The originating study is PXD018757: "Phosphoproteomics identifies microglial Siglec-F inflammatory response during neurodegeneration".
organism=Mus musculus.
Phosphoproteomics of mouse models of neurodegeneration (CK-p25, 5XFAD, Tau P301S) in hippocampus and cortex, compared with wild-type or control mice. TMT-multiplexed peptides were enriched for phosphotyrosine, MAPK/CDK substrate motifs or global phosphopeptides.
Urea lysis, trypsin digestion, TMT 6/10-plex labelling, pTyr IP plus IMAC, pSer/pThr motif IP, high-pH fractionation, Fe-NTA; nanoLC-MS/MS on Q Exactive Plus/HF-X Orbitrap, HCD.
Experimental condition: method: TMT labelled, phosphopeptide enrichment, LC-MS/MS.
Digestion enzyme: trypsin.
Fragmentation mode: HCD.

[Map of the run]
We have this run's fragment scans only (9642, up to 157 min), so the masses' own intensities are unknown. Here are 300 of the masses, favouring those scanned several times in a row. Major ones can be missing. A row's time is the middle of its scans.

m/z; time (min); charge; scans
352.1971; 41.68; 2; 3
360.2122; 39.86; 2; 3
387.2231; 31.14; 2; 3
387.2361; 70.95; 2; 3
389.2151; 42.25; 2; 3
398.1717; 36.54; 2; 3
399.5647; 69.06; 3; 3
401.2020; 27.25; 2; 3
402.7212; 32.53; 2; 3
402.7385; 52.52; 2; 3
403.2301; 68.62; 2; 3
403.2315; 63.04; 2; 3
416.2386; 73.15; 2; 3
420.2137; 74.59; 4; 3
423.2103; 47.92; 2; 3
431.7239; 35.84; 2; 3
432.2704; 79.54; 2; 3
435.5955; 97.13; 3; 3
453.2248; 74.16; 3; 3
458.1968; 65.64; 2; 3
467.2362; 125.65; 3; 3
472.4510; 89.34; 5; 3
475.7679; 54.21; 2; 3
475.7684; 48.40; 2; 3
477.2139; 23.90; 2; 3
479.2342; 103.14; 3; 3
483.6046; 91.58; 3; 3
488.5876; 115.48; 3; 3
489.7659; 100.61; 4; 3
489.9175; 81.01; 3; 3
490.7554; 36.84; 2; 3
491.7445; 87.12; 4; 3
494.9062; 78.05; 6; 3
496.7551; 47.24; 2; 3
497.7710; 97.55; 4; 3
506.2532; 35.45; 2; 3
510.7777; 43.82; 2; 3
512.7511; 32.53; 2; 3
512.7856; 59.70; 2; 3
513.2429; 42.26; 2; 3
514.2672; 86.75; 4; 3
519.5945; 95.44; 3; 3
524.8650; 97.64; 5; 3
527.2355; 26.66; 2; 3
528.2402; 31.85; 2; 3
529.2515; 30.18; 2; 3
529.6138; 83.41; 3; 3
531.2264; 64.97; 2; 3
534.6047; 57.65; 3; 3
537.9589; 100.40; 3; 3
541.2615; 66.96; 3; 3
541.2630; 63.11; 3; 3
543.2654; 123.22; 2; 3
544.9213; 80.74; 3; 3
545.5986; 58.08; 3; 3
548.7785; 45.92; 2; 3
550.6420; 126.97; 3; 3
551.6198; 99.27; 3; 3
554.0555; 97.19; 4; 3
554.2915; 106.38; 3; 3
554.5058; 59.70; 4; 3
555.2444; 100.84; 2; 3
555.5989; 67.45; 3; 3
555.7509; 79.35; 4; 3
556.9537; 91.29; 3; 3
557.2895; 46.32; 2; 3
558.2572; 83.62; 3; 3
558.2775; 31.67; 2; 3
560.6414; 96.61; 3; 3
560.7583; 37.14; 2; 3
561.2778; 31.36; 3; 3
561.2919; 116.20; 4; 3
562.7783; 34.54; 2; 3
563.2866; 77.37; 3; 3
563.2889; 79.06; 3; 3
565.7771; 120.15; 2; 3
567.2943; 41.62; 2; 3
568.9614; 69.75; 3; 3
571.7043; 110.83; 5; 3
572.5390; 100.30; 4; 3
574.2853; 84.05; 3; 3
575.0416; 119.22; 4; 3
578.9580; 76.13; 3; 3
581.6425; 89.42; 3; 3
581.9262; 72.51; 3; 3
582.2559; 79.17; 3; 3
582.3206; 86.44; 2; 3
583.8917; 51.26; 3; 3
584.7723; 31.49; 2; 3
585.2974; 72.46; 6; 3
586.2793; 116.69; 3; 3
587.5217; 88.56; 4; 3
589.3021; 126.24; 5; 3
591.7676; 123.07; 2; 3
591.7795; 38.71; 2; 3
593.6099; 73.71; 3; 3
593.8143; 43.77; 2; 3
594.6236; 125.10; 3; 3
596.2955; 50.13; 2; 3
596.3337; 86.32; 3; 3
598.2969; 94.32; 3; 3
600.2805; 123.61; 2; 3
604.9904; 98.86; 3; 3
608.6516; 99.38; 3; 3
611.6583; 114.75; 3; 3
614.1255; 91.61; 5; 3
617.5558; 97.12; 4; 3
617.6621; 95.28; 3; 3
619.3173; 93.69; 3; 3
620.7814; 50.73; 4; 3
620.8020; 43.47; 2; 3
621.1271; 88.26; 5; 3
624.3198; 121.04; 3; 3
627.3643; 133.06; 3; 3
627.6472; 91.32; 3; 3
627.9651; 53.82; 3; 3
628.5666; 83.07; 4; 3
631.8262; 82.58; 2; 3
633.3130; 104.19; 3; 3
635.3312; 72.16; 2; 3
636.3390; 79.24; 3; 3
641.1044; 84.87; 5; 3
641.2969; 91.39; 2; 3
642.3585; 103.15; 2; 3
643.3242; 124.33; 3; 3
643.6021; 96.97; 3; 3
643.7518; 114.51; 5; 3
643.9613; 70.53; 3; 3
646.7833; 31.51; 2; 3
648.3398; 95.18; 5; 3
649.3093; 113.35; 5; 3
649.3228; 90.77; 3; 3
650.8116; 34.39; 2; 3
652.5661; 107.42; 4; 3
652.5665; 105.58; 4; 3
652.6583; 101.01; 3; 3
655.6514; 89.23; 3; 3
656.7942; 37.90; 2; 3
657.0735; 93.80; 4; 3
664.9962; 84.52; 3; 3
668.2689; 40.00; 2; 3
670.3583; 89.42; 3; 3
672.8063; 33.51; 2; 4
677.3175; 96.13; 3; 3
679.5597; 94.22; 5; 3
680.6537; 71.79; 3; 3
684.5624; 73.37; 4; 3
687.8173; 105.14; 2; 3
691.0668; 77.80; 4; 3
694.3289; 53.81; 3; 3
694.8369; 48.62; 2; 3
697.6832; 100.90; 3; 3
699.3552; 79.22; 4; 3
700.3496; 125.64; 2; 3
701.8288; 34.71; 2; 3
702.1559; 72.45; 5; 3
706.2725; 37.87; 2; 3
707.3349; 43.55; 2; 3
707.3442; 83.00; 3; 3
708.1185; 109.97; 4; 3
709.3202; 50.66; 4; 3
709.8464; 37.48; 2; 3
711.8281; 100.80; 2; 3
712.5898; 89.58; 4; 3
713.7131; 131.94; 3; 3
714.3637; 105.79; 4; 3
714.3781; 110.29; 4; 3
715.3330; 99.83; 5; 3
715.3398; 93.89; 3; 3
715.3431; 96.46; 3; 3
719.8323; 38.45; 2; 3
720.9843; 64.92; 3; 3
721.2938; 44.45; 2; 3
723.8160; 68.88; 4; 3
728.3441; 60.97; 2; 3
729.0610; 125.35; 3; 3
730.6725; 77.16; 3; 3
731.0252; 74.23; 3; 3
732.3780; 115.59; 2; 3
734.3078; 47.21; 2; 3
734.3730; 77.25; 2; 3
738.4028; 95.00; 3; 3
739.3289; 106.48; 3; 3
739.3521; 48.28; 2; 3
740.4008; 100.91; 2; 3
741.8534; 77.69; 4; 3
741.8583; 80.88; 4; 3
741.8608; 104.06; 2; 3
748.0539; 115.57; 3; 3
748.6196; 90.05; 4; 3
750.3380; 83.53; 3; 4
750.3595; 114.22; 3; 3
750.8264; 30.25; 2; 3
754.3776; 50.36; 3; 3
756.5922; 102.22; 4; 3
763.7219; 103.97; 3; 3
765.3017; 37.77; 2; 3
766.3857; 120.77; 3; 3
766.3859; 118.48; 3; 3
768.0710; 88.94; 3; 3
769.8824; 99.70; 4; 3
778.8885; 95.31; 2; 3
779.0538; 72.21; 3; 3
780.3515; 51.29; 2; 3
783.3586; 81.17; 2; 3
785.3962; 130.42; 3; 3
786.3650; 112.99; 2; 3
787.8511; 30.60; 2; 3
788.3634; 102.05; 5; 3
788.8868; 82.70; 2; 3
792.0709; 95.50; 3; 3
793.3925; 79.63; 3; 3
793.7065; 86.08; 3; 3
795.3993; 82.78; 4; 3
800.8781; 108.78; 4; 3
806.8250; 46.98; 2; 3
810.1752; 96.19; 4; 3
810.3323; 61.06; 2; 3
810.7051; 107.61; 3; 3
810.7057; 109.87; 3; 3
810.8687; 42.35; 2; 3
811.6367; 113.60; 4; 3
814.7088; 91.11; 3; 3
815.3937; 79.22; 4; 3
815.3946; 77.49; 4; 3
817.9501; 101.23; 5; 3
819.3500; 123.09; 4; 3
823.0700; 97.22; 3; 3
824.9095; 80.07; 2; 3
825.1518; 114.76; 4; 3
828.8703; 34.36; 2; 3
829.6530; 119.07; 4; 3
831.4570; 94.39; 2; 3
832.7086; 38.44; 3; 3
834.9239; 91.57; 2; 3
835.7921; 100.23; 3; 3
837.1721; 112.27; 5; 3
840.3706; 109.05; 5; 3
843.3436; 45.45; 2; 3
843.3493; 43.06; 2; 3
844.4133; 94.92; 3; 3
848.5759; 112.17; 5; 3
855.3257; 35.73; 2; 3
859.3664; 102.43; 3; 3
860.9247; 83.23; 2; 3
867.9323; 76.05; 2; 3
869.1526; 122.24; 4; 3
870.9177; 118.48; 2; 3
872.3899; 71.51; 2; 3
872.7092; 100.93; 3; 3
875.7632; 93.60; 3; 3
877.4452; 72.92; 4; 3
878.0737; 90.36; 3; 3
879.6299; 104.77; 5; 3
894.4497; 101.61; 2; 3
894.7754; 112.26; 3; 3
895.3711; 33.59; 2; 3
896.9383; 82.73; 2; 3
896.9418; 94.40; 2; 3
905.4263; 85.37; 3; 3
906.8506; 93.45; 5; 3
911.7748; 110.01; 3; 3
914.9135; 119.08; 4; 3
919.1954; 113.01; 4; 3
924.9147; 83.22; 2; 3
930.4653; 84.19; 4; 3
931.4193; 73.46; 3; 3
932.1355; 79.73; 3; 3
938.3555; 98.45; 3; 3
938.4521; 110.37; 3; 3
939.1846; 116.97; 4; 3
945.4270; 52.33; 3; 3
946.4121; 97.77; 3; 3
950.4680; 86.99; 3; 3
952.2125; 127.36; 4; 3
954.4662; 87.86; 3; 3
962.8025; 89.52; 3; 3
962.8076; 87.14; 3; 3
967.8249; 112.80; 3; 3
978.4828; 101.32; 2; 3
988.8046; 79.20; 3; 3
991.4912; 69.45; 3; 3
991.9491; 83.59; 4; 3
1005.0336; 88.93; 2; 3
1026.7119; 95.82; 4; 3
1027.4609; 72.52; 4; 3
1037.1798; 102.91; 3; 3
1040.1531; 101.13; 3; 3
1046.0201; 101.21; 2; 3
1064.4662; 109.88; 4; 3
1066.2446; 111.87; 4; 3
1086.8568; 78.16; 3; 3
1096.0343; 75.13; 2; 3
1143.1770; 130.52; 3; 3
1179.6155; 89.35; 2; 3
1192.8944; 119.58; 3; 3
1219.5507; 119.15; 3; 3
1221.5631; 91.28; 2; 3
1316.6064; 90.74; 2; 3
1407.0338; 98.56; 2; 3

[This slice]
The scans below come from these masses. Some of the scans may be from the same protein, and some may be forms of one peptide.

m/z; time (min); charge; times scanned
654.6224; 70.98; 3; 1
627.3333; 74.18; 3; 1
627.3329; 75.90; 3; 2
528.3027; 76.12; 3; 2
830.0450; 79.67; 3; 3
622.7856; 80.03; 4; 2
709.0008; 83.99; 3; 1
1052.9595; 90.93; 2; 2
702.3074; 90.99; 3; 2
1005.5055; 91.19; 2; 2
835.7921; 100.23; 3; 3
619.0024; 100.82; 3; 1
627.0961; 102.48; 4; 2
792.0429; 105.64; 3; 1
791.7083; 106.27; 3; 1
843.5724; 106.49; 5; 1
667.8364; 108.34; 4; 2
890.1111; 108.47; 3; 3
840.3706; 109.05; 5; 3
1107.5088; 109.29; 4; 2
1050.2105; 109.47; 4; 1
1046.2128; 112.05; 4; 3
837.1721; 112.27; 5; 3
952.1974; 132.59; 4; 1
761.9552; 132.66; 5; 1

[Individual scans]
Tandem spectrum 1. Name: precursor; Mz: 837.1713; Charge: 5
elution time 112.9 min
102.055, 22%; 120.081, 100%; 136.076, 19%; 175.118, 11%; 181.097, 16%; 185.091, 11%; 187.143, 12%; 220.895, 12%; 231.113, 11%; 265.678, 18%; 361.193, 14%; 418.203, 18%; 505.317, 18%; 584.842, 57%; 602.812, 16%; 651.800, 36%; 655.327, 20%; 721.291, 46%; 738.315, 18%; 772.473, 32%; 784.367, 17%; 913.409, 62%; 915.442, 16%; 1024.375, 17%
Peak labels: 175.118 is y1, 418.203 is y3, 721.291 is y6, 1024.375 is y9, 738.315 is y17+++, 655.327 is b3, 784.367 is b4, 913.409 is b5, 102.055 is imm. E, 120.081 is imm. F, 136.076 is imm. Y
Proposed peptide: (tmt)-YFDEEFTAQTITIT(ph)PPEK(tmt)YDDDGMDGMDNER
Est. probability: 45%
Could also be: (tmt)-YFDEEFTAQTITITPPEK(tmt)Y(ph)DDDGMDGMDNER (prob. 20%); (tmt)-YFDEEFT(ph)AQTITITPPEK(tmt)YDDDGMDGMDNER (prob. 10%); (tmt)-YFDEEFTAQT(ph)ITITPPEK(tmt)YDDDGMDGMDNER (prob. 10%); something else (prob. 15%)
The doubt is over which residue is modified.
Protein: RAC-gamma serine/threonine-protein kinase (Akt3, Q9WUA6), if the peptide is right

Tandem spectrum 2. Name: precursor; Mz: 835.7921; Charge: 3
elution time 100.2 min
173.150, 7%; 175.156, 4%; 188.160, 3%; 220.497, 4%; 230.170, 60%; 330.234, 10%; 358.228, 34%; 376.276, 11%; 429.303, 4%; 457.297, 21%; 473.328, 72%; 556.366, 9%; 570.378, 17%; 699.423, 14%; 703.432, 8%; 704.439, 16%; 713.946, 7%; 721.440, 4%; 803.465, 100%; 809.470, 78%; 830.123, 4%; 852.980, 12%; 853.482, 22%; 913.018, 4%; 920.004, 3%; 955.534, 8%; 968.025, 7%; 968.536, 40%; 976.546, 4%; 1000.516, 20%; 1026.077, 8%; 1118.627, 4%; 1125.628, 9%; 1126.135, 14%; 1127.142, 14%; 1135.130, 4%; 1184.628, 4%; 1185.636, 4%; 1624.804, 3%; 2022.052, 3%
Peak labels: 376.276 is y1, 473.328 is y2, 358.228 is b1, 457.297 is b2, 570.378 is b3, 699.423 is b4, 1000.516 is b7, 1184.628 is b9, 852.980 is b11++, 556.366 is y3-H3PO4, 703.432 is y4-H3PO4, 704.439 is y8-H3PO4++, 968.025 is b13-H3PO4++, 330.234 is a1, 429.303 is a2, 830.123 is prec-NH3+++, 230.170 is cleaved tag, 853.482 is b11++ M+1, 1185.636 is b9 M+1
Proposed peptide: (tmt)-QVLEGEDIAYK(tmt)FT(ph)PK(tmt)
Est. probability: 99%
Protein: Lamin-B2 (Lmnb2, P21619)

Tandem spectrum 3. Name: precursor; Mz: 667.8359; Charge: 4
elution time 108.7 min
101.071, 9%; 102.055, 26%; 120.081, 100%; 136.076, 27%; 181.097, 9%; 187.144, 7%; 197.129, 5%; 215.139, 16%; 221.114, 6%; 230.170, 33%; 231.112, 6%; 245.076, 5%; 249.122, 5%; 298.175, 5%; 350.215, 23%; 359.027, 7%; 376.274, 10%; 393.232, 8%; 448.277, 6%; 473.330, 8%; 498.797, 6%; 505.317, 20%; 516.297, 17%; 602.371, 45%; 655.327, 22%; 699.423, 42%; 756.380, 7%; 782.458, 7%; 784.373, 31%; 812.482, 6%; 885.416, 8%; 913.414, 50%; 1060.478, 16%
Peak labels: 376.274 is y1, 505.317 is y2, 602.371 is y3, 699.423 is y4, 350.215 is y4++, 393.232 is b1, 655.327 is b3, 784.373 is b4, 913.414 is b5, 1060.478 is b6, 782.458 is y5-H3PO4, 448.277 is y6-H3PO4++, 498.797 is y7-H3PO4++, 756.380 is a4, 885.416 is a5, 187.144 is internal TI-CO, 197.129 is internal TI-H2O, 215.139 is internal TI, 231.112 is internal FT-H2O, 245.076 is internal DE, 249.122 is internal FT, 101.071 is imm. Q, 102.055 is imm. E, 120.081 is imm. F, 136.076 is imm. Y, 230.170 is cleaved tag
Proposed peptide: (tmt)-YFDEEFTAQTITIT(ph)PPEK(tmt)
Est. probability: 95%
Protein: RAC-gamma serine/threonine-protein kinase (Akt3, Q9WUA6)

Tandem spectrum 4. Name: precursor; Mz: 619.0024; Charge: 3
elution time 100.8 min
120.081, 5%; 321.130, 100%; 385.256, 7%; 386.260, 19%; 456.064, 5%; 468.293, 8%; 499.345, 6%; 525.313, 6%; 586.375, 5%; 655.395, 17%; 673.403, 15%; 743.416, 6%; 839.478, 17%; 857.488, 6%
Peak labels: 385.256 is y3, 386.260 is b2, 499.345 is b3, 586.375 is b4, 673.403 is b5, 857.488 is b7, 468.293 is y4-H3PO4, 655.395 is b5-H2O, 839.478 is b7-H2O, 120.081 is imm. F
Proposed peptide: (tmt)-GVLSSPSLAFTT(ph)PIR
Est. probability: 95%
Protein: Nucleoporin NUP35 (Nup35, Q8R4R6)

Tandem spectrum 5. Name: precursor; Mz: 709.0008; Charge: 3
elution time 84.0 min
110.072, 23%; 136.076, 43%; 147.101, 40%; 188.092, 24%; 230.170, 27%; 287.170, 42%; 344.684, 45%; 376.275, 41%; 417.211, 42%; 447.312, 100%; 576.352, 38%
Peak labels: 376.275 is y1, 447.312 is y2, 576.352 is y3, 417.211 is b5-H3PO4++, 110.072 is imm. H, 136.076 is imm. Y, 230.170 is cleaved tag
Proposed peptide: (tmt)-FSHS(ph)YLSDSDTEAK(tmt)
Est. probability: 35%
Could also be: (tmt)-FS(ph)HSYLSDSDTEAK(tmt) (prob. 20%); (tmt)-FSHSYLS(ph)DSDTEAK(tmt) (prob. 10%); (tmt)-FSHSYLSDS(ph)DTEAK(tmt) (prob. 10%); something else (prob. 25%)
The doubt is over which residue is modified.
Protein: Unconventional myosin-XVIIIa (Myo18a, Q9JMH9), if the peptide is right

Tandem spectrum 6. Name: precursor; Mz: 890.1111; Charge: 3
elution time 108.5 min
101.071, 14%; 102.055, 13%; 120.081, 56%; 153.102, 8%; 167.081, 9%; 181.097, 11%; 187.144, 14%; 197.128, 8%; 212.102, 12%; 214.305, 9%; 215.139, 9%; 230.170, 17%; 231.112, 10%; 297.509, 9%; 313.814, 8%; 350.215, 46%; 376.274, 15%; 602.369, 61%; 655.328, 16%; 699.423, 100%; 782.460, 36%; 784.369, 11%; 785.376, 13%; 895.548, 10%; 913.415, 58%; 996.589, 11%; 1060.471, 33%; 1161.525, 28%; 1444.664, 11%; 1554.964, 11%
The same neutral mass as scan 3, at another charge and at about the same time. Recurring here: that scan's b3, b4, b5, b6, y1, y3, y4 and y4++.
Peak labels: 376.274 is y1, 602.369 is y3, 699.423 is y4, 350.215 is y4++, 655.328 is b3, 784.369 is b4, 913.415 is b5, 1060.471 is b6, 1161.525 is b7, 782.460 is y5-H3PO4, 895.548 is y6-H3PO4, 996.589 is y7-H3PO4, 187.144 is internal TI-CO, 197.128 is internal TI-H2O, 215.139 is internal TI, 101.071 is imm. Q, 102.055 is imm. E, 120.081 is imm. F, 230.170 is cleaved tag
Proposed peptide: (tmt)-YFDEEFTAQTITIT(ph)PPEK(tmt)
Est. probability: 99%
Protein: RAC-gamma serine/threonine-protein kinase (Akt3, Q9WUA6)

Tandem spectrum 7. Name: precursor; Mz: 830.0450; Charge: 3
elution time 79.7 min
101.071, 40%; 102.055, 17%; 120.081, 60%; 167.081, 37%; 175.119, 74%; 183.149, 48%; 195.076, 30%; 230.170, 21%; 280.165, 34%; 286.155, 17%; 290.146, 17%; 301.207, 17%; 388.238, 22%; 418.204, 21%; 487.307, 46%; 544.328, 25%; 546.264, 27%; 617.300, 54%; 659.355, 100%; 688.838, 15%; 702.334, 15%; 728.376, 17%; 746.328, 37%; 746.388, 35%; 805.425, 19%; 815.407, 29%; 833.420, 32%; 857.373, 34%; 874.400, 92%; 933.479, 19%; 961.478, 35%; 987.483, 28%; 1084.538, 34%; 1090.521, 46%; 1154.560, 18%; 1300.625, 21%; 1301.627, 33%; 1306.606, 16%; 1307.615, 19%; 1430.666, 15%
Peak labels: 175.119 is y1, 290.146 is y2, 418.204 is y3, 546.264 is y4, 617.300 is y5, 874.400 is y7, 987.483 is y8, 1084.538 is y9, 301.207 is b1, 388.238 is b2, 487.307 is b3, 544.328 is b4, 659.355 is b5, 746.388 is b6, 833.420 is b7, 961.478 is b8, 1090.521 is b9, 857.373 is y7-NH3, 1300.625 is y11-H3PO4, 728.376 is b6-H2O, 815.407 is b7-H2O, 1306.606 is b11-H3PO4, 805.425 is a7, 933.479 is a8, 101.071 is imm. Q, 102.055 is imm. E, 120.081 is imm. F, 230.170 is cleaved tag, 1307.615 is b11-H3PO4 M+1
Proposed peptide: (tmt)-ASVGDSSQEFS(ph)PIQEAQQDR
Est. probability: 99%
Protein: AP-4 complex accessory subunit RUSC2 (Rusc2, Q80U22)

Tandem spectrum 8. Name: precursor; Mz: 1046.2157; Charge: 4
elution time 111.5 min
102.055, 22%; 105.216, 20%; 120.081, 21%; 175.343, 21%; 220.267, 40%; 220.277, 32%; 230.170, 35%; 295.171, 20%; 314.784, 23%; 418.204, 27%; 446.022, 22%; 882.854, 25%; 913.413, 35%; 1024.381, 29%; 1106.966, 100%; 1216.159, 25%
Peak labels: 418.204 is y3, 1024.381 is y9, 1106.966 is y17++, 913.413 is b5, 102.055 is imm. E, 120.081 is imm. F, 230.170 is cleaved tag
Proposed peptide: (tmt)-YFDEEFTAQTITIT(ph)PPEK(tmt)YDDDGMDGMDNER
Est. probability: 30%
Could also be: (tmt)-YFDEEFT(ph)AQTITITPPEK(tmt)YDDDGMDGMDNER (prob. 10%); (tmt)-YFDEEFTAQT(ph)ITITPPEK(tmt)YDDDGMDGMDNER (prob. 10%); (tmt)-YFDEEFTAQTIT(ph)ITPPEK(tmt)YDDDGMDGMDNER (prob. 10%); something else (prob. 40%)
The doubt is over which residue is modified.
Protein: RAC-gamma serine/threonine-protein kinase (Akt3, Q9WUA6), if the peptide is right

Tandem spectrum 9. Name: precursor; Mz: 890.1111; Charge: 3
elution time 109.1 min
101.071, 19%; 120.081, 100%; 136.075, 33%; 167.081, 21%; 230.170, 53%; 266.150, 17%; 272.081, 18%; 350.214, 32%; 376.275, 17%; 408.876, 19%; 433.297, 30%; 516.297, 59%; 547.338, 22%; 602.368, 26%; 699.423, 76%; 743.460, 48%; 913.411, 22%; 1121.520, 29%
Peak labels: 376.275 is y1, 602.368 is y3, 699.423 is y4, 350.214 is y4++, 913.411 is b5, 101.071 is imm. Q, 120.081 is imm. F, 136.075 is imm. Y, 230.170 is cleaved tag
Proposed peptide: (tmt)-YFDEEFTAQTITIT(ph)PPEK(tmt)
Est. probability: 35%
Could also be: (tmt)-YFDEEFTAQTIT(ph)ITPPEK(tmt) (prob. 10%); (tmt)-YFDEEFT(ph)AQTITITPPEK(tmt) (prob. 5%); (tmt)-YFDEEFTAQT(ph)ITITPPEK(tmt) (prob. 5%); something else (prob. 45%)
The doubt is over which residue is modified.
Protein: RAC-gamma serine/threonine-protein kinase (Akt3, Q9WUA6), if the peptide is right

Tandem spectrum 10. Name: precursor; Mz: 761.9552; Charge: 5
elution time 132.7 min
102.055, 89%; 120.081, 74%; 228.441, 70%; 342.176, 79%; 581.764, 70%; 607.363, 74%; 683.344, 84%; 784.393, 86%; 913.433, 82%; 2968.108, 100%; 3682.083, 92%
Peak labels: 683.344 is y6, 342.176 is y6++, 784.393 is y7, 913.433 is y8, 607.363 is b3, 102.055 is imm. E, 120.081 is imm. F
Proposed peptide: (tmt)-LTYS(ph)QETC(cam)ENLQEMLGELFTPVETPEAPNR
Est. probability: 35%
Could also be: (tmt)-LTYSQET(ph)C(cam)ENLQEMLGELFTPVETPEAPNR (prob. 10%); (tmt)-LTYSQETC(cam)ENLQEMLGELFT(ph)PVETPEAPNR (prob. 10%); (tmt)-LTY(ph)SQETC(cam)ENLQEMLGELFTPVETPEAPNR (prob. 5%); something else (prob. 40%)
The doubt is over which residue is modified.
Protein: Syntaxin-binding protein 5 (Stxbp5, Q8K400), if the peptide is right

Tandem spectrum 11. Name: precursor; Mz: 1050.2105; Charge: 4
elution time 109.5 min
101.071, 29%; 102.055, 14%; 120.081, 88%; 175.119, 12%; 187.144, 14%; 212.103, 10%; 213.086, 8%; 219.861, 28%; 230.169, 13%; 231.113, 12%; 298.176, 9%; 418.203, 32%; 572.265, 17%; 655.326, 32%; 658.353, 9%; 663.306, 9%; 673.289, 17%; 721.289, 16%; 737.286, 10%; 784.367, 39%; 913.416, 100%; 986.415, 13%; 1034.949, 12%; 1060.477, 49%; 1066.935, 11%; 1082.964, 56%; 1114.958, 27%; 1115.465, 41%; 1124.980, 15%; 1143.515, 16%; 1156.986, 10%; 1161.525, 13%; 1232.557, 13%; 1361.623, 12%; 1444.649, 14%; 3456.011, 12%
Against scan 3, the neutral mass is about 1529.50 Da heavier. Recurring here: that scan's b3, b4, b5 and b6. Moved by the same mass, divided by the ion's charge: that scan's y4++ to 1114.958 (y17++ here).
Peak labels: 175.119 is y1, 418.203 is y3, 721.289 is y6, 1114.958 is y17++, 655.326 is b3, 784.367 is b4, 913.416 is b5, 1060.477 is b6, 1161.525 is b7, 1232.557 is b8, 1082.964 is y17-CH4SO++, 1143.515 is b7-H2O, 1444.649 is b10-NH3, 101.071 is imm. Q, 102.055 is imm. E, 120.081 is imm. F, 230.169 is cleaved tag, 1115.465 is y17++ M+1
Proposed peptide: (tmt)-YFDEEFTAQTITIT(ph)PPEK(tmt)YDDDGM(ox)DGMDNER
Est. probability: 60%
Could also be: (tmt)-YFDEEFTAQTIT(ph)ITPPEK(tmt)YDDDGM(ox)DGMDNER (prob. 15%); (tmt)-YFDEEFTAQT(ph)ITITPPEK(tmt)YDDDGM(ox)DGMDNER (prob. 10%); something else (prob. 15%)
The doubt is over which residue is modified.
Protein: RAC-gamma serine/threonine-protein kinase (Akt3, Q9WUA6)

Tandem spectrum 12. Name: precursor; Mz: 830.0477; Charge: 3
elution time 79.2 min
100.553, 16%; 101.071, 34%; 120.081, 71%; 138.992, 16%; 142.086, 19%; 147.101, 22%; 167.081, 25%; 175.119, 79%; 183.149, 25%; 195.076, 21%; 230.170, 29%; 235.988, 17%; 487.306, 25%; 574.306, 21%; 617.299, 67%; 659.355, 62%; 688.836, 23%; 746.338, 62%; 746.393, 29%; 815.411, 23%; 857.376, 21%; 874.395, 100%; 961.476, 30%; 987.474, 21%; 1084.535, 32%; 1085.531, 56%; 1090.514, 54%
The same precursor as scan 7. Shared peaks include scan 7's b6, b8, b9, y1, y5, y7, y8 and y9.
Peak labels: 175.119 is y1, 617.299 is y5, 746.338 is y6, 874.395 is y7, 987.474 is y8, 1084.535 is y9, 487.306 is b3, 659.355 is b5, 746.393 is b6, 961.476 is b8, 1090.514 is b9, 857.376 is y7-NH3, 815.411 is b7-H2O, 101.071 is imm. Q, 120.081 is imm. F, 230.170 is cleaved tag
Proposed peptide: (tmt)-ASVGDSSQEFS(ph)PIQEAQQDR
Est. probability: 99%
Protein: AP-4 complex accessory subunit RUSC2 (Rusc2, Q80U22)

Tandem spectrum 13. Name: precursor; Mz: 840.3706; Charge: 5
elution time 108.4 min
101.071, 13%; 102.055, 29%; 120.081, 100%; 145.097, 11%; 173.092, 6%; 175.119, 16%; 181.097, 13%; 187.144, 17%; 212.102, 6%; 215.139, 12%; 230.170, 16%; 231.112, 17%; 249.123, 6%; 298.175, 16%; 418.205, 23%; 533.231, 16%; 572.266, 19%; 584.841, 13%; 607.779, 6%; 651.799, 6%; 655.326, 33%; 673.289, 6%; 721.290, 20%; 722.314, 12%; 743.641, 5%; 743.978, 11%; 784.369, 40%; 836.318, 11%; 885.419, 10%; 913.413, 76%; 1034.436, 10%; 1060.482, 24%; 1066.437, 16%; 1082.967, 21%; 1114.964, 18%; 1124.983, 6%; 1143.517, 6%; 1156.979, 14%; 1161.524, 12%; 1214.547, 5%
Peak labels: 175.119 is y1, 418.205 is y3, 533.231 is y4, 721.290 is y6, 836.318 is y7, 1066.437 is y16++, 1114.964 is y17++, 743.641 is y17+++, 655.326 is b3, 784.369 is b4, 913.413 is b5, 1060.482 is b6, 1161.524 is b7, 1034.436 is y16-CH4SO++, 1082.967 is y17-CH4SO++, 1143.517 is b7-H2O, 1214.547 is b8-H2O, 885.419 is a5, 145.097 is internal TA-CO, 173.092 is internal TA, 187.144 is internal TI-CO, 215.139 is internal TI, 231.112 is internal FT-H2O, 249.123 is internal FT, 101.071 is imm. Q, 102.055 is imm. E, 120.081 is imm. F, 230.170 is cleaved tag, 743.978 is y17+++ M+1
Proposed peptide: (tmt)-YFDEEFTAQTITIT(ph)PPEK(tmt)YDDDGM(ox)DGMDNER
Est. probability: 45%
Could also be: (tmt)-YFDEEFT(ph)AQTITITPPEK(tmt)YDDDGM(ox)DGMDNER (prob. 15%); (tmt)-YFDEEFTAQT(ph)ITITPPEK(tmt)YDDDGM(ox)DGMDNER (prob. 15%); (tmt)-YFDEEFTAQTIT(ph)ITPPEK(tmt)YDDDGM(ox)DGMDNER (prob. 10%)
The doubt is over which residue is modified.
Protein: RAC-gamma serine/threonine-protein kinase (Akt3, Q9WUA6)

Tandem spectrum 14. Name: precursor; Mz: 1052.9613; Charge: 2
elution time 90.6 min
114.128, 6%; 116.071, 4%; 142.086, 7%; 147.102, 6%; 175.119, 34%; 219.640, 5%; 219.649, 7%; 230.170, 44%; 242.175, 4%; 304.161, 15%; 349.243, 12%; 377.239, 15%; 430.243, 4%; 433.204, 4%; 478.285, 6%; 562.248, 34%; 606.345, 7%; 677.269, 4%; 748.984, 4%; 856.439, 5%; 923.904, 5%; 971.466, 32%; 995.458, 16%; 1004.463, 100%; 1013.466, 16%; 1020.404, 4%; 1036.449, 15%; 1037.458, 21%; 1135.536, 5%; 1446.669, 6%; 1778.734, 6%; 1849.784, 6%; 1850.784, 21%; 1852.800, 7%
Peak labels: 175.119 is y1, 304.161 is y2, 433.204 is y3, 562.248 is y4, 677.269 is y5, 377.239 is b1, 478.285 is b2, 606.345 is b3, 856.439 is b5, 971.466 is b6, 1036.449 is y8-H3PO4, 349.243 is a1, 230.170 is cleaved tag
Proposed peptide: (tmt)-FTQSYDYLT(ph)DEEER
Est. probability: 85%
Could also be: (tmt)-FTQSYDY(ph)LTDEEER (prob. 5%)
The doubt is over which residue is modified.
Protein: RUN domain-containing protein 3A (Rundc3a, O08576)

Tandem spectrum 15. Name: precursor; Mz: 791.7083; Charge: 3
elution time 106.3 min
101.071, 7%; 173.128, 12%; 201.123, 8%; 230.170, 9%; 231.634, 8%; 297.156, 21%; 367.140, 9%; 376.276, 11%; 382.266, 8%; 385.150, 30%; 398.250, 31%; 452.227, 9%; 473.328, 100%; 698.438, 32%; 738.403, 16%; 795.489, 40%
Peak labels: 376.276 is y1, 473.328 is y2, 698.438 is y4, 795.489 is y5, 398.250 is y5++, 101.071 is imm. Q, 230.170 is cleaved tag
Proposed peptide: (tmt)-M(ox)S(ph)C(cam)QQSQQQFPQPPK(tmt)
Est. probability: 30%
Could also be: (tmt)-M(ox)S(ph)C(cam)QQSQQQFQPPPK(tmt) (prob. 25%); (tmt)-M(ox)SC(cam)QQS(ph)QQQFQPPPK(tmt) (prob. 20%); something else (prob. 25%)

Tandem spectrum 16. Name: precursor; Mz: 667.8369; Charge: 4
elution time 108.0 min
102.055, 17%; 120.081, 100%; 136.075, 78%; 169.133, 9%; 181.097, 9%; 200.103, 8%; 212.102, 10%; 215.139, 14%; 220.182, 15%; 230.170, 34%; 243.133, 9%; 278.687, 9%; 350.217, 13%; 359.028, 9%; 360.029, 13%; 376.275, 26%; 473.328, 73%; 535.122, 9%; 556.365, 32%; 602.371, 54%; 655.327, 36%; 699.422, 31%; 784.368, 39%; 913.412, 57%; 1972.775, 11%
Peak labels: 376.275 is y1, 602.371 is y3, 699.422 is y4, 350.217 is y4++, 655.327 is b3, 784.368 is b4, 913.412 is b5, 200.103 is internal AQ, 215.139 is internal TI, 102.055 is imm. E, 120.081 is imm. F, 136.075 is imm. Y, 230.170 is cleaved tag
Proposed peptide: (tmt)-YFDEEFTAQTITIT(ph)PPEK(tmt)
Est. probability: 45%
Could also be: (tmt)-YFDEEFT(ph)AQTITITPPEK(tmt) (prob. 15%); (tmt)-YFDEEFTAQTIT(ph)ITPPEK(tmt) (prob. 15%); (tmt)-YFDEEFTAQT(ph)ITITPPEK(tmt) (prob. 10%)
The doubt is over which residue is modified.
Protein: RAC-gamma serine/threonine-protein kinase (Akt3, Q9WUA6)

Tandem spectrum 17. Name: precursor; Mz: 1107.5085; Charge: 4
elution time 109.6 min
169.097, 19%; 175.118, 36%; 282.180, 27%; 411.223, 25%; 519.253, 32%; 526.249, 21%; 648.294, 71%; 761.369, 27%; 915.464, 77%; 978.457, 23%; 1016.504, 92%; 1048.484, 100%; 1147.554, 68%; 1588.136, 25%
Peak labels: 175.118 is y1, 519.253 is y4, 648.294 is y5, 761.369 is y6, 1048.484 is y9, 1147.554 is y10, 915.464 is b6, 1016.504 is b7, 169.097 is internal PA, 282.180 is internal PAL, 411.223 is internal PALE, 526.249 is internal PALED
Proposed peptide: (tmt)-IEENAETPALEDSLSS(ph)PLESQQQC(cam)WQVATDIENTER
Est. probability: 35%
Could also be: (tmt)-IEENAETPALEDS(ph)LSSPLESQQQC(cam)WQVATDIENTER (prob. 10%); (tmt)-IEENAETPALEDSLSSPLES(ph)QQQC(cam)WQVATDIENTER (prob. 10%); (tmt)-IEENAETPALEDSLS(ph)SPLESQQQC(cam)WQVATDIENTER (prob. 10%); something else (prob. 35%)
The doubt is over which residue is modified.
Protein: Regulator of G-protein signaling 7-binding protein (Rgs7bp, Q8BQP9), if the peptide is right

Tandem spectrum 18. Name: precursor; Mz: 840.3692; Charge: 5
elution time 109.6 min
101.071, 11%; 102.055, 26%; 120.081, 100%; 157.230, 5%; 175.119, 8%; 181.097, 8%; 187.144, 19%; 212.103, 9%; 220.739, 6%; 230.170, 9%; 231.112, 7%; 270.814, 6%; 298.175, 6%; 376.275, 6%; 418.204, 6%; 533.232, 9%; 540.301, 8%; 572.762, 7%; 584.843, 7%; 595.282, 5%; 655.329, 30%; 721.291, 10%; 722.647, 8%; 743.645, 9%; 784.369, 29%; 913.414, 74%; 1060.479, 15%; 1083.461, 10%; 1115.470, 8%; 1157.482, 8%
Peak labels: 175.119 is y1, 418.204 is y3, 533.232 is y4, 721.291 is y6, 743.645 is y17+++, 540.301 is b2, 655.329 is b3, 784.369 is b4, 913.414 is b5, 1060.479 is b6, 101.071 is imm. Q, 102.055 is imm. E, 120.081 is imm. F, 230.170 is cleaved tag
Proposed peptide: (tmt)-YFDEEFTAQTITIT(ph)PPEK(tmt)YDDDGM(ox)DGMDNER
Est. probability: 50%
Could also be: (tmt)-YFDEEFTAQTITITPPEK(tmt)Y(ph)DDDGM(ox)DGMDNER (prob. 10%); (tmt)-YFDEEFTAQT(ph)ITITPPEK(tmt)YDDDGM(ox)DGMDNER (prob. 10%); (tmt)-YFDEEFTAQTIT(ph)ITPPEK(tmt)YDDDGM(ox)DGMDNER (prob. 10%); something else (prob. 20%)
The doubt is over which residue is modified.
Protein: RAC-gamma serine/threonine-protein kinase (Akt3, Q9WUA6)

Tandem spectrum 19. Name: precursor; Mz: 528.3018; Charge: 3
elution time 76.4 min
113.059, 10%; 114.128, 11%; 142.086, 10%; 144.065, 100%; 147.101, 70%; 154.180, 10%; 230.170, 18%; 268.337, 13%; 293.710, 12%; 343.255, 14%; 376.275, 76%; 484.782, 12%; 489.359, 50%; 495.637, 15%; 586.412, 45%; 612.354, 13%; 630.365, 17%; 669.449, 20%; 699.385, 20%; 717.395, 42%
Peak labels: 376.275 is y1, 489.359 is y2, 586.412 is y3, 293.710 is y3++, 343.255 is b1, 630.365 is b4, 717.395 is b5, 669.449 is y4-H3PO4, 612.354 is b4-H2O, 699.385 is b5-H2O, 495.637 is prec-H3PO4+++, 230.170 is cleaved tag
Proposed peptide: (tmt)-IEASSVT(ph)PIK(tmt)
Est. probability: 98%
Protein: Rab effector MyRIP (Myrip, Q8K3I4)

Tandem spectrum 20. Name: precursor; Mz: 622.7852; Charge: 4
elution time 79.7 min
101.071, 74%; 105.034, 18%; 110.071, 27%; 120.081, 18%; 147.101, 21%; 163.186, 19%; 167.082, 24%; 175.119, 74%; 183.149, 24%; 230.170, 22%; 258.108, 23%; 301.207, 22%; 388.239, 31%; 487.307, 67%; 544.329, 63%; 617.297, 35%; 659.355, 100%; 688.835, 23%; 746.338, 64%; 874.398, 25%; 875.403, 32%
The same neutral mass as scan 7, at another charge and at about the same time. Recurring here: scan 7's b1, b2, b3, b4, b5, y1, y5 and y7.
Peak labels: 175.119 is y1, 617.297 is y5, 746.338 is y6, 874.398 is y7, 301.207 is b1, 388.239 is b2, 487.307 is b3, 544.329 is b4, 659.355 is b5, 258.108 is internal QE, 101.071 is imm. Q, 120.081 is imm. F, 230.170 is cleaved tag
Proposed peptide: (tmt)-ASVGDSSQEFS(ph)PIQEAQQDR
Est. probability: 55%
Could also be: (tmt)-ASVGDSS(ph)QEFSPIQEAQQDR (prob. 20%); (tmt)-ASVGDS(ph)SQEFSPIQEAQQDR (prob. 15%)
The doubt is over which residue is modified.
Protein: AP-4 complex accessory subunit RUSC2 (Rusc2, Q80U22)

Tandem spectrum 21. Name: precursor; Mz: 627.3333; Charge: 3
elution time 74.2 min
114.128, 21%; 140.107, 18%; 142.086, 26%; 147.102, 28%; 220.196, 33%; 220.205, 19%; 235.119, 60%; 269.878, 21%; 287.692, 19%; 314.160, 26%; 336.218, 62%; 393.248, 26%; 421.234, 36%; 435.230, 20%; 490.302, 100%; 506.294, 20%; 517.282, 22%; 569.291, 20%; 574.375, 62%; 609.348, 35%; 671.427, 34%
Peak labels: 574.375 is y3, 287.692 is y3++, 671.427 is y4, 336.218 is y4++, 517.282 is b3
Proposed peptide: (tmt)-TADSVS(ph)PLEPPTK(tmt)
Est. probability: 75%
Could also be: (tmt)-TADS(ph)VSPLEPPTK(tmt) (prob. 15%)
The doubt is over which residue is modified.
Protein: Synergin gamma (Synrg, Q5SV85)

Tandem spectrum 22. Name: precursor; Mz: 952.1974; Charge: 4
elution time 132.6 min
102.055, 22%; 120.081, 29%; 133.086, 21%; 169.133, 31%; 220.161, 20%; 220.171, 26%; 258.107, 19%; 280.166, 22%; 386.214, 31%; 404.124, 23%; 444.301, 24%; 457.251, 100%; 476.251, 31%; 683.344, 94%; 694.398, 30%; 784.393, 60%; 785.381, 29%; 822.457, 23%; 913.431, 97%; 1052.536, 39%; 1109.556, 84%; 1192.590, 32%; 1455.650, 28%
Peak labels: 386.214 is y3, 457.251 is y4, 683.344 is y6, 784.393 is y7, 913.431 is y8, 1109.556 is y10, 444.301 is b2, 694.398 is b4, 822.457 is b5, 1052.536 is b7, 1455.650 is b10, 1192.590 is y11-H3PO4, 258.107 is internal QE, 404.124 is internal C(cam)EN, 102.055 is imm. E, 120.081 is imm. F
Proposed peptide: (tmt)-LTYSQETC(cam)ENLQEMLGELFT(ph)PVETPEAPNR
Est. probability: 90%
Protein: Syntaxin-binding protein 5 (Stxbp5, Q8K400)

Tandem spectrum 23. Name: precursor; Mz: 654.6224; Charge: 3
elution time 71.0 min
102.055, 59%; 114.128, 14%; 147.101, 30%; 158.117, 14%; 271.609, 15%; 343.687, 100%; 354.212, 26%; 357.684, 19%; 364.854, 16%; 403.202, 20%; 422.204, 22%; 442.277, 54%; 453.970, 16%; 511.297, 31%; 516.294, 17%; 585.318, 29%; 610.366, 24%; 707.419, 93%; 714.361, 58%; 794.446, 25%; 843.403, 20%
Peak labels: 707.419 is y4, 354.212 is y4++, 794.446 is y5
Proposed peptide: (tmt)-SDLDS(ph)S(ph)SSSAYPK(tmt)
Est. probability: 10%
Could also be: (tmt)-SDLDS(ph)SS(ph)SSAYPK(tmt) (prob. 10%); (tmt)-SDLDS(ph)SSSS(ph)AYPK(tmt) (prob. 5%); (tmt)-SDLDS(ph)SSS(ph)SAYPK(tmt) (prob. 5%); something else (prob. 70%)
The doubt is over which residue is modified.
Protein: ATP-dependent 6-phosphofructokinase, platelet type (Pfkp, Q9WUA3), if the peptide is right

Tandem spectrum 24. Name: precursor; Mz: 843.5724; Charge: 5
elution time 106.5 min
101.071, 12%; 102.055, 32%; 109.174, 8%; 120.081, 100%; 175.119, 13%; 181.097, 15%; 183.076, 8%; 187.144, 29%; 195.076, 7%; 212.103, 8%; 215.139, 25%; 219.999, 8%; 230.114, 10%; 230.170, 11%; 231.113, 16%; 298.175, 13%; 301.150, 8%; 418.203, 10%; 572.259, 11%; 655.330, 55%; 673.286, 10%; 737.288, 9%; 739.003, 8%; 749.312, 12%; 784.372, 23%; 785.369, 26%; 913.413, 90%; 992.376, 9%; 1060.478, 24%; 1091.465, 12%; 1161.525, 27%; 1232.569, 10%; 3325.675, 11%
Compared with scan 3, the neutral mass is about 1545.51 Da heavier. Recurring here: that scan's b3, b4, b5 and b6.
Peak labels: 175.119 is y1, 418.203 is y3, 737.288 is y6, 655.330 is b3, 784.372 is b4, 913.413 is b5, 1060.478 is b6, 1161.525 is b7, 1232.569 is b8, 673.286 is y6-CH4SO, 992.376 is y9-CH4SO, 187.144 is internal TI-CO, 212.103 is internal QT-H2O, 215.139 is internal TI, 230.114 is internal QT, 301.150 is internal TAQ, 101.071 is imm. Q, 102.055 is imm. E, 120.081 is imm. F, 230.170 is cleaved tag
Proposed peptide: (tmt)-YFDEEFTAQTITIT(ph)PPEK(tmt)YDDDGM(ox)DGM(ox)DNER
Est. probability: 50%
Could also be: (tmt)-YFDEEFTAQTITITPPEK(tmt)Y(ph)DDDGM(ox)DGM(ox)DNER (prob. 15%); (tmt)-YFDEEFTAQT(ph)ITITPPEK(tmt)YDDDGM(ox)DGM(ox)DNER (prob. 10%); (tmt)-YFDEEFTAQTIT(ph)ITPPEK(tmt)YDDDGM(ox)DGM(ox)DNER (prob. 10%)
The doubt is over which residue is modified.
Protein: RAC-gamma serine/threonine-protein kinase (Akt3, Q9WUA6)

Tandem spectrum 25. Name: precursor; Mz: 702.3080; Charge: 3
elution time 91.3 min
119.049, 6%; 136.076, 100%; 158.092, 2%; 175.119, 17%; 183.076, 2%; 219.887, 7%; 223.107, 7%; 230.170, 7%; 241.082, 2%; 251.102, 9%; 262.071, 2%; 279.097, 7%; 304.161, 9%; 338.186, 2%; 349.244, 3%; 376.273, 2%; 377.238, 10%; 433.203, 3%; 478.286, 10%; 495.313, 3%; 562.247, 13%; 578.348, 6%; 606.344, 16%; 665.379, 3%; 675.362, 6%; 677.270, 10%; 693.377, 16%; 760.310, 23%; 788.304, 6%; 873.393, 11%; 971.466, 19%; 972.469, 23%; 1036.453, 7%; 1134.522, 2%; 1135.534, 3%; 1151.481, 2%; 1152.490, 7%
Same neutral mass as scan 14, in a different charge state. The peaks in common include that scan's b2, b3, b6, y1, y2, y3, y4 and y5.
Peak labels: 175.119 is y1, 304.161 is y2, 433.203 is y3, 562.247 is y4, 677.270 is y5, 377.238 is b1, 478.286 is b2, 606.344 is b3, 693.377 is b4, 971.466 is b6, 1134.522 is b7, 158.092 is y1-NH3, 760.310 is y6-H3PO4, 873.393 is y7-H3PO4, 1036.453 is y8-H3PO4, 1151.481 is y9-H3PO4, 675.362 is b4-H2O, 349.244 is a1, 578.348 is a3, 665.379 is a4, 223.107 is internal SY-CO, 251.102 is internal SY, 279.097 is internal YD, 136.076 is imm. Y, 230.170 is cleaved tag, 972.469 is b6 M+1, 1135.534 is b7 M+1
Proposed peptide: (tmt)-FTQSYDYLT(ph)DEEER
Est. probability: 90%
Protein: RUN domain-containing protein 3A (Rundc3a, O08576)

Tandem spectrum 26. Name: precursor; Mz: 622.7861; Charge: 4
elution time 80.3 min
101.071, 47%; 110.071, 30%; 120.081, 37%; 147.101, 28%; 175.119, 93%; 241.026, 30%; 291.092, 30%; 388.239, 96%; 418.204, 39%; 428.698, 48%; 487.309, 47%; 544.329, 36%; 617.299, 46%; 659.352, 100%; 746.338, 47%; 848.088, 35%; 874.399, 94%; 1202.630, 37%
Peak labels: 175.119 is y1, 418.204 is y3, 617.299 is y5, 746.338 is y6, 874.399 is y7, 388.239 is b2, 487.309 is b3, 544.329 is b4, 659.352 is b5, 428.698 is y7-H2O++, 101.071 is imm. Q, 120.081 is imm. F
Proposed peptide: (tmt)-ASVGDSSQEFS(ph)PIQEAQQDR
Est. probability: 40%
Could also be: (tmt)-ASVGDSS(ph)QEFSPIQEAQQDR (prob. 25%); (tmt)-ASVGDS(ph)SQEFSPIQEAQQDR (prob. 25%)
The doubt is over which residue is modified.
Protein: AP-4 complex accessory subunit RUSC2 (Rusc2, Q80U22)

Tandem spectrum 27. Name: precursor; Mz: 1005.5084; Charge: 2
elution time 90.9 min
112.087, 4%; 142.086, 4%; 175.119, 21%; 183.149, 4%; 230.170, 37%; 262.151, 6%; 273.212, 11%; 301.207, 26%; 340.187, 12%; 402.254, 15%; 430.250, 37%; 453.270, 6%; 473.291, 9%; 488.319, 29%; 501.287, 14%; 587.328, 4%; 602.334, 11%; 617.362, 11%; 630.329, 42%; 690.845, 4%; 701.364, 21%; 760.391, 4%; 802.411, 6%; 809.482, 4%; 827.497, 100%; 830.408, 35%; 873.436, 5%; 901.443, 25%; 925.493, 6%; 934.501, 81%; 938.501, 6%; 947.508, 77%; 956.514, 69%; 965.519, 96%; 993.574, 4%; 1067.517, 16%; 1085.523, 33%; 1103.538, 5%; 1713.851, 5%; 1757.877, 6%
Peak labels: 175.119 is y1, 262.151 is y2, 488.319 is y4, 617.362 is y5, 827.497 is y7, 690.845 is y12++, 301.207 is b1, 430.250 is b2, 501.287 is b3, 630.329 is b4, 701.364 is b5, 830.408 is b6, 901.443 is b7, 809.482 is y7-H2O, 1085.523 is b9-H3PO4, 273.212 is a1, 402.254 is a2, 473.291 is a3, 602.334 is a4, 802.411 is a6, 956.514 is prec-H3PO4++, 340.187 is internal PIE, 453.270 is internal PIEL, 112.087 is imm. R-NH3, 230.170 is cleaved tag
Proposed peptide: (tmt)-AEAEAEATT(ph)PIELISR
Est. probability: 80%
Could also be: (tmt)-AEAEAEAT(ph)TPIELISR (prob. 20%)
The doubt is over which residue is modified.
Protein: Protein turtle homolog B (Igsf9b, E9PZ19)

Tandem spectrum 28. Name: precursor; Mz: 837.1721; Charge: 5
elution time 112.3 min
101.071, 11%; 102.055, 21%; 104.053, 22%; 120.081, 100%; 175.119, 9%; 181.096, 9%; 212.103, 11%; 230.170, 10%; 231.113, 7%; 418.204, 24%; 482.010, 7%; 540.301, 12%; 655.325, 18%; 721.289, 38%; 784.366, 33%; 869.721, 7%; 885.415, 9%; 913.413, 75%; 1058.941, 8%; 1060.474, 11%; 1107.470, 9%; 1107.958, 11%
Peak labels: 175.119 is y1, 418.204 is y3, 721.289 is y6, 540.301 is b2, 655.325 is b3, 784.366 is b4, 913.413 is b5, 1060.474 is b6, 885.415 is a5, 101.071 is imm. Q, 102.055 is imm. E, 104.053 is imm. M, 120.081 is imm. F, 230.170 is cleaved tag
Proposed peptide: (tmt)-YFDEEFTAQTITIT(ph)PPEK(tmt)YDDDGMDGMDNER
Est. probability: 50%
Could also be: (tmt)-YFDEEFTAQTITITPPEK(tmt)Y(ph)DDDGMDGMDNER (prob. 10%); (tmt)-YFDEEFTAQT(ph)ITITPPEK(tmt)YDDDGMDGMDNER (prob. 10%); (tmt)-YFDEEFTAQTIT(ph)ITPPEK(tmt)YDDDGMDGMDNER (prob. 10%); something else (prob. 20%)
The doubt is over which residue is modified.
Protein: RAC-gamma serine/threonine-protein kinase (Akt3, Q9WUA6), if the peptide is right

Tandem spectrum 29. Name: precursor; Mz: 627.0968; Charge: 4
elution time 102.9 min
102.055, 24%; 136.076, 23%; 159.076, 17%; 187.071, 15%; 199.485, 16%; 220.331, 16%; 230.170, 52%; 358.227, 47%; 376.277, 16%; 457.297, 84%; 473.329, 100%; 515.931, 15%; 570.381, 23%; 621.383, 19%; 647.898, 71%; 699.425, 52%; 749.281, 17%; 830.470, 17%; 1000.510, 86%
Same neutral mass as scan 2, at another charge, but 3 min later. The peaks in common include that scan's b1, b2, b3, b4, b7, y1 and y2.
Peak labels: 376.277 is y1, 473.329 is y2, 358.227 is b1, 457.297 is b2, 570.381 is b3, 699.425 is b4, 1000.510 is b7, 647.898 is y7-H3PO4++, 159.076 is internal EG-CO, 187.071 is internal EG, 102.055 is imm. E, 136.076 is imm. Y, 230.170 is cleaved tag
Proposed peptide: (tmt)-QVLEGEDIAYK(tmt)FT(ph)PK(tmt)
Est. probability: 95%
Protein: Lamin-B2 (Lmnb2, P21619)

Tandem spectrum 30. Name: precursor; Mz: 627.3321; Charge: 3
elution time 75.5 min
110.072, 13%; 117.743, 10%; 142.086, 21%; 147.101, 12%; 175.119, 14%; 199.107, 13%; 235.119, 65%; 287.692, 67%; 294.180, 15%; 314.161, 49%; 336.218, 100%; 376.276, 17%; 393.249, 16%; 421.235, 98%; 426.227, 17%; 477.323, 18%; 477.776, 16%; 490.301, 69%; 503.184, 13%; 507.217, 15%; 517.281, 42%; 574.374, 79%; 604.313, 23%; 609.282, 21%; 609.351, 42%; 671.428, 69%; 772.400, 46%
Peak labels: 376.276 is y1, 477.323 is y2, 574.374 is y3, 287.692 is y3++, 671.428 is y4, 336.218 is y4++, 517.281 is b3, 604.313 is b4, 772.400 is b6-H3PO4, 199.107 is internal PT
Proposed peptide: (tmt)-TADSVS(ph)PLEPPTK(tmt)
Est. probability: 98%
Protein: Synergin gamma (Synrg, Q5SV85)

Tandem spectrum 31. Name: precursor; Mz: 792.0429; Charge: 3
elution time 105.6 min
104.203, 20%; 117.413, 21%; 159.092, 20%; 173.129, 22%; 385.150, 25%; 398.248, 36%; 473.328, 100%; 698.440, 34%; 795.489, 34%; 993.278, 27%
Peak labels: no assignments
Proposed peptide: none found

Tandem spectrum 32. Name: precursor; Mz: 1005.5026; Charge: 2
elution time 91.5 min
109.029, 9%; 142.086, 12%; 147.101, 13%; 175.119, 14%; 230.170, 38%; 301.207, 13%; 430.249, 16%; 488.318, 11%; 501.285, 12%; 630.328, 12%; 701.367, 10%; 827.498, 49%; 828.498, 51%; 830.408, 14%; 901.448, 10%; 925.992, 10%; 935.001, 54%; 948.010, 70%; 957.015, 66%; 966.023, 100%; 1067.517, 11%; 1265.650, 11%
Peak labels: 175.119 is y1, 488.318 is y4, 827.498 is y7, 301.207 is b1, 430.249 is b2, 501.285 is b3, 630.328 is b4, 701.367 is b5, 830.408 is b6, 901.448 is b7, 230.170 is cleaved tag, 828.498 is y7 M+1
Proposed peptide: (tmt)-AEAEAEATT(ph)PIELISR
Est. probability: 85%
Could also be: (tmt)-AEAEAEAT(ph)TPIELISR (prob. 15%)
The doubt is over which residue is modified.
Protein: Protein turtle homolog B (Igsf9b, E9PZ19)

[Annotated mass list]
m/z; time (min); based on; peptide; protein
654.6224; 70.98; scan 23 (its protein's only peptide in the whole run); (tmt)-SDLDS(ph)S(ph)SSSAYPK(tmt) (only a guess); Pfkp, if the peptide is right (rests on one peptide)
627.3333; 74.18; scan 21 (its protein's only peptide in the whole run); (tmt)-TADSVS(ph)PLEPPTK(tmt) (site uncertain); Synrg (rests on one peptide)
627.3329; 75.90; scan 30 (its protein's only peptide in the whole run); (tmt)-TADSVS(ph)PLEPPTK(tmt); Synrg (rests on one peptide)
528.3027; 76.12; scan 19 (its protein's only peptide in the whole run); (tmt)-IEASSVT(ph)PIK(tmt); Myrip (rests on one peptide)
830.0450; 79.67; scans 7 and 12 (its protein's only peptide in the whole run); (tmt)-ASVGDSSQEFS(ph)PIQEAQQDR; Rusc2 (rests on one peptide)
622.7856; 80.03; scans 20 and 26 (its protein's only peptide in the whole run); (tmt)-ASVGDSSQEFS(ph)PIQEAQQDR (site uncertain); Rusc2 (rests on one peptide)
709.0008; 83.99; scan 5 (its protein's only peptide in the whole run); (tmt)-FSHS(ph)YLSDSDTEAK(tmt) (only a guess); Myo18a, if the peptide is right (rests on one peptide)
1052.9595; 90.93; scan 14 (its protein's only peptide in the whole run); (tmt)-FTQSYDYLT(ph)DEEER (site uncertain); Rundc3a (rests on one peptide)
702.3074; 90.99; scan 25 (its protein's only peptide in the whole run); (tmt)-FTQSYDYLT(ph)DEEER; Rundc3a (rests on one peptide)
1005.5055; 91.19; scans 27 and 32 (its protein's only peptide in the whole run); (tmt)-AEAEAEATT(ph)PIELISR (site uncertain); Igsf9b (rests on one peptide)
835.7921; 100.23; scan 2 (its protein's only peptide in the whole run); (tmt)-QVLEGEDIAYK(tmt)FT(ph)PK(tmt); Lmnb2 (rests on one peptide)
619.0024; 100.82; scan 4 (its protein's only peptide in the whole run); (tmt)-GVLSSPSLAFTT(ph)PIR; Nup35 (rests on one peptide)
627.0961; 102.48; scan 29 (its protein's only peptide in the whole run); (tmt)-QVLEGEDIAYK(tmt)FT(ph)PK(tmt); Lmnb2 (rests on one peptide)
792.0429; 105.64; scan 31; unassigned; -
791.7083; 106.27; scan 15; (tmt)-M(ox)S(ph)C(cam)QQSQQQFPQPPK(tmt) (only a guess); -
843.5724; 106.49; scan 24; (tmt)-YFDEEFTAQTITIT(ph)PPEK(tmt)YDDDGM(ox)DGM(ox)DNER (site uncertain); Akt3
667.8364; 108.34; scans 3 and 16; (tmt)-YFDEEFTAQTITIT(ph)PPEK(tmt); Akt3
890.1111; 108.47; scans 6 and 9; (tmt)-YFDEEFTAQTITIT(ph)PPEK(tmt); Akt3
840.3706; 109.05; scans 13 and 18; (tmt)-YFDEEFTAQTITIT(ph)PPEK(tmt)YDDDGM(ox)DGMDNER (site uncertain); Akt3
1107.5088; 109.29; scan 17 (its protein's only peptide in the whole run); (tmt)-IEENAETPALEDSLSS(ph)PLESQQQC(cam)WQVATDIENTER (only a guess); Rgs7bp, if the peptide is right (rests on one peptide)
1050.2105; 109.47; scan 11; (tmt)-YFDEEFTAQTITIT(ph)PPEK(tmt)YDDDGM(ox)DGMDNER (site uncertain); Akt3
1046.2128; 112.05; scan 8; (tmt)-YFDEEFTAQTITIT(ph)PPEK(tmt)YDDDGMDGMDNER (only a guess); Akt3, if the peptide is right
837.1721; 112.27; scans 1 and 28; (tmt)-YFDEEFTAQTITIT(ph)PPEK(tmt)YDDDGMDGMDNER (only a guess); Akt3, if the peptide is right
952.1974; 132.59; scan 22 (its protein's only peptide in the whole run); (tmt)-LTYSQETC(cam)ENLQEMLGELFT(ph)PVETPEAPNR; Stxbp5 (rests on one peptide)
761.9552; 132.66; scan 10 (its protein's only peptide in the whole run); (tmt)-LTYS(ph)QETC(cam)ENLQEMLGELFTPVETPEAPNR (only a guess); Stxbp5, if the peptide is right (rests on one peptide)

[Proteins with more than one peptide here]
- Scans 3, 6, 11, 13, 16, 18 and 24: 2 peptides of RAC-gamma serine/threonine-protein kinase (Akt3, Q9WUA6). These scans cover residues 434-464 of its 479 residues. Scans 1, 8, 9 and 28 may belong here too.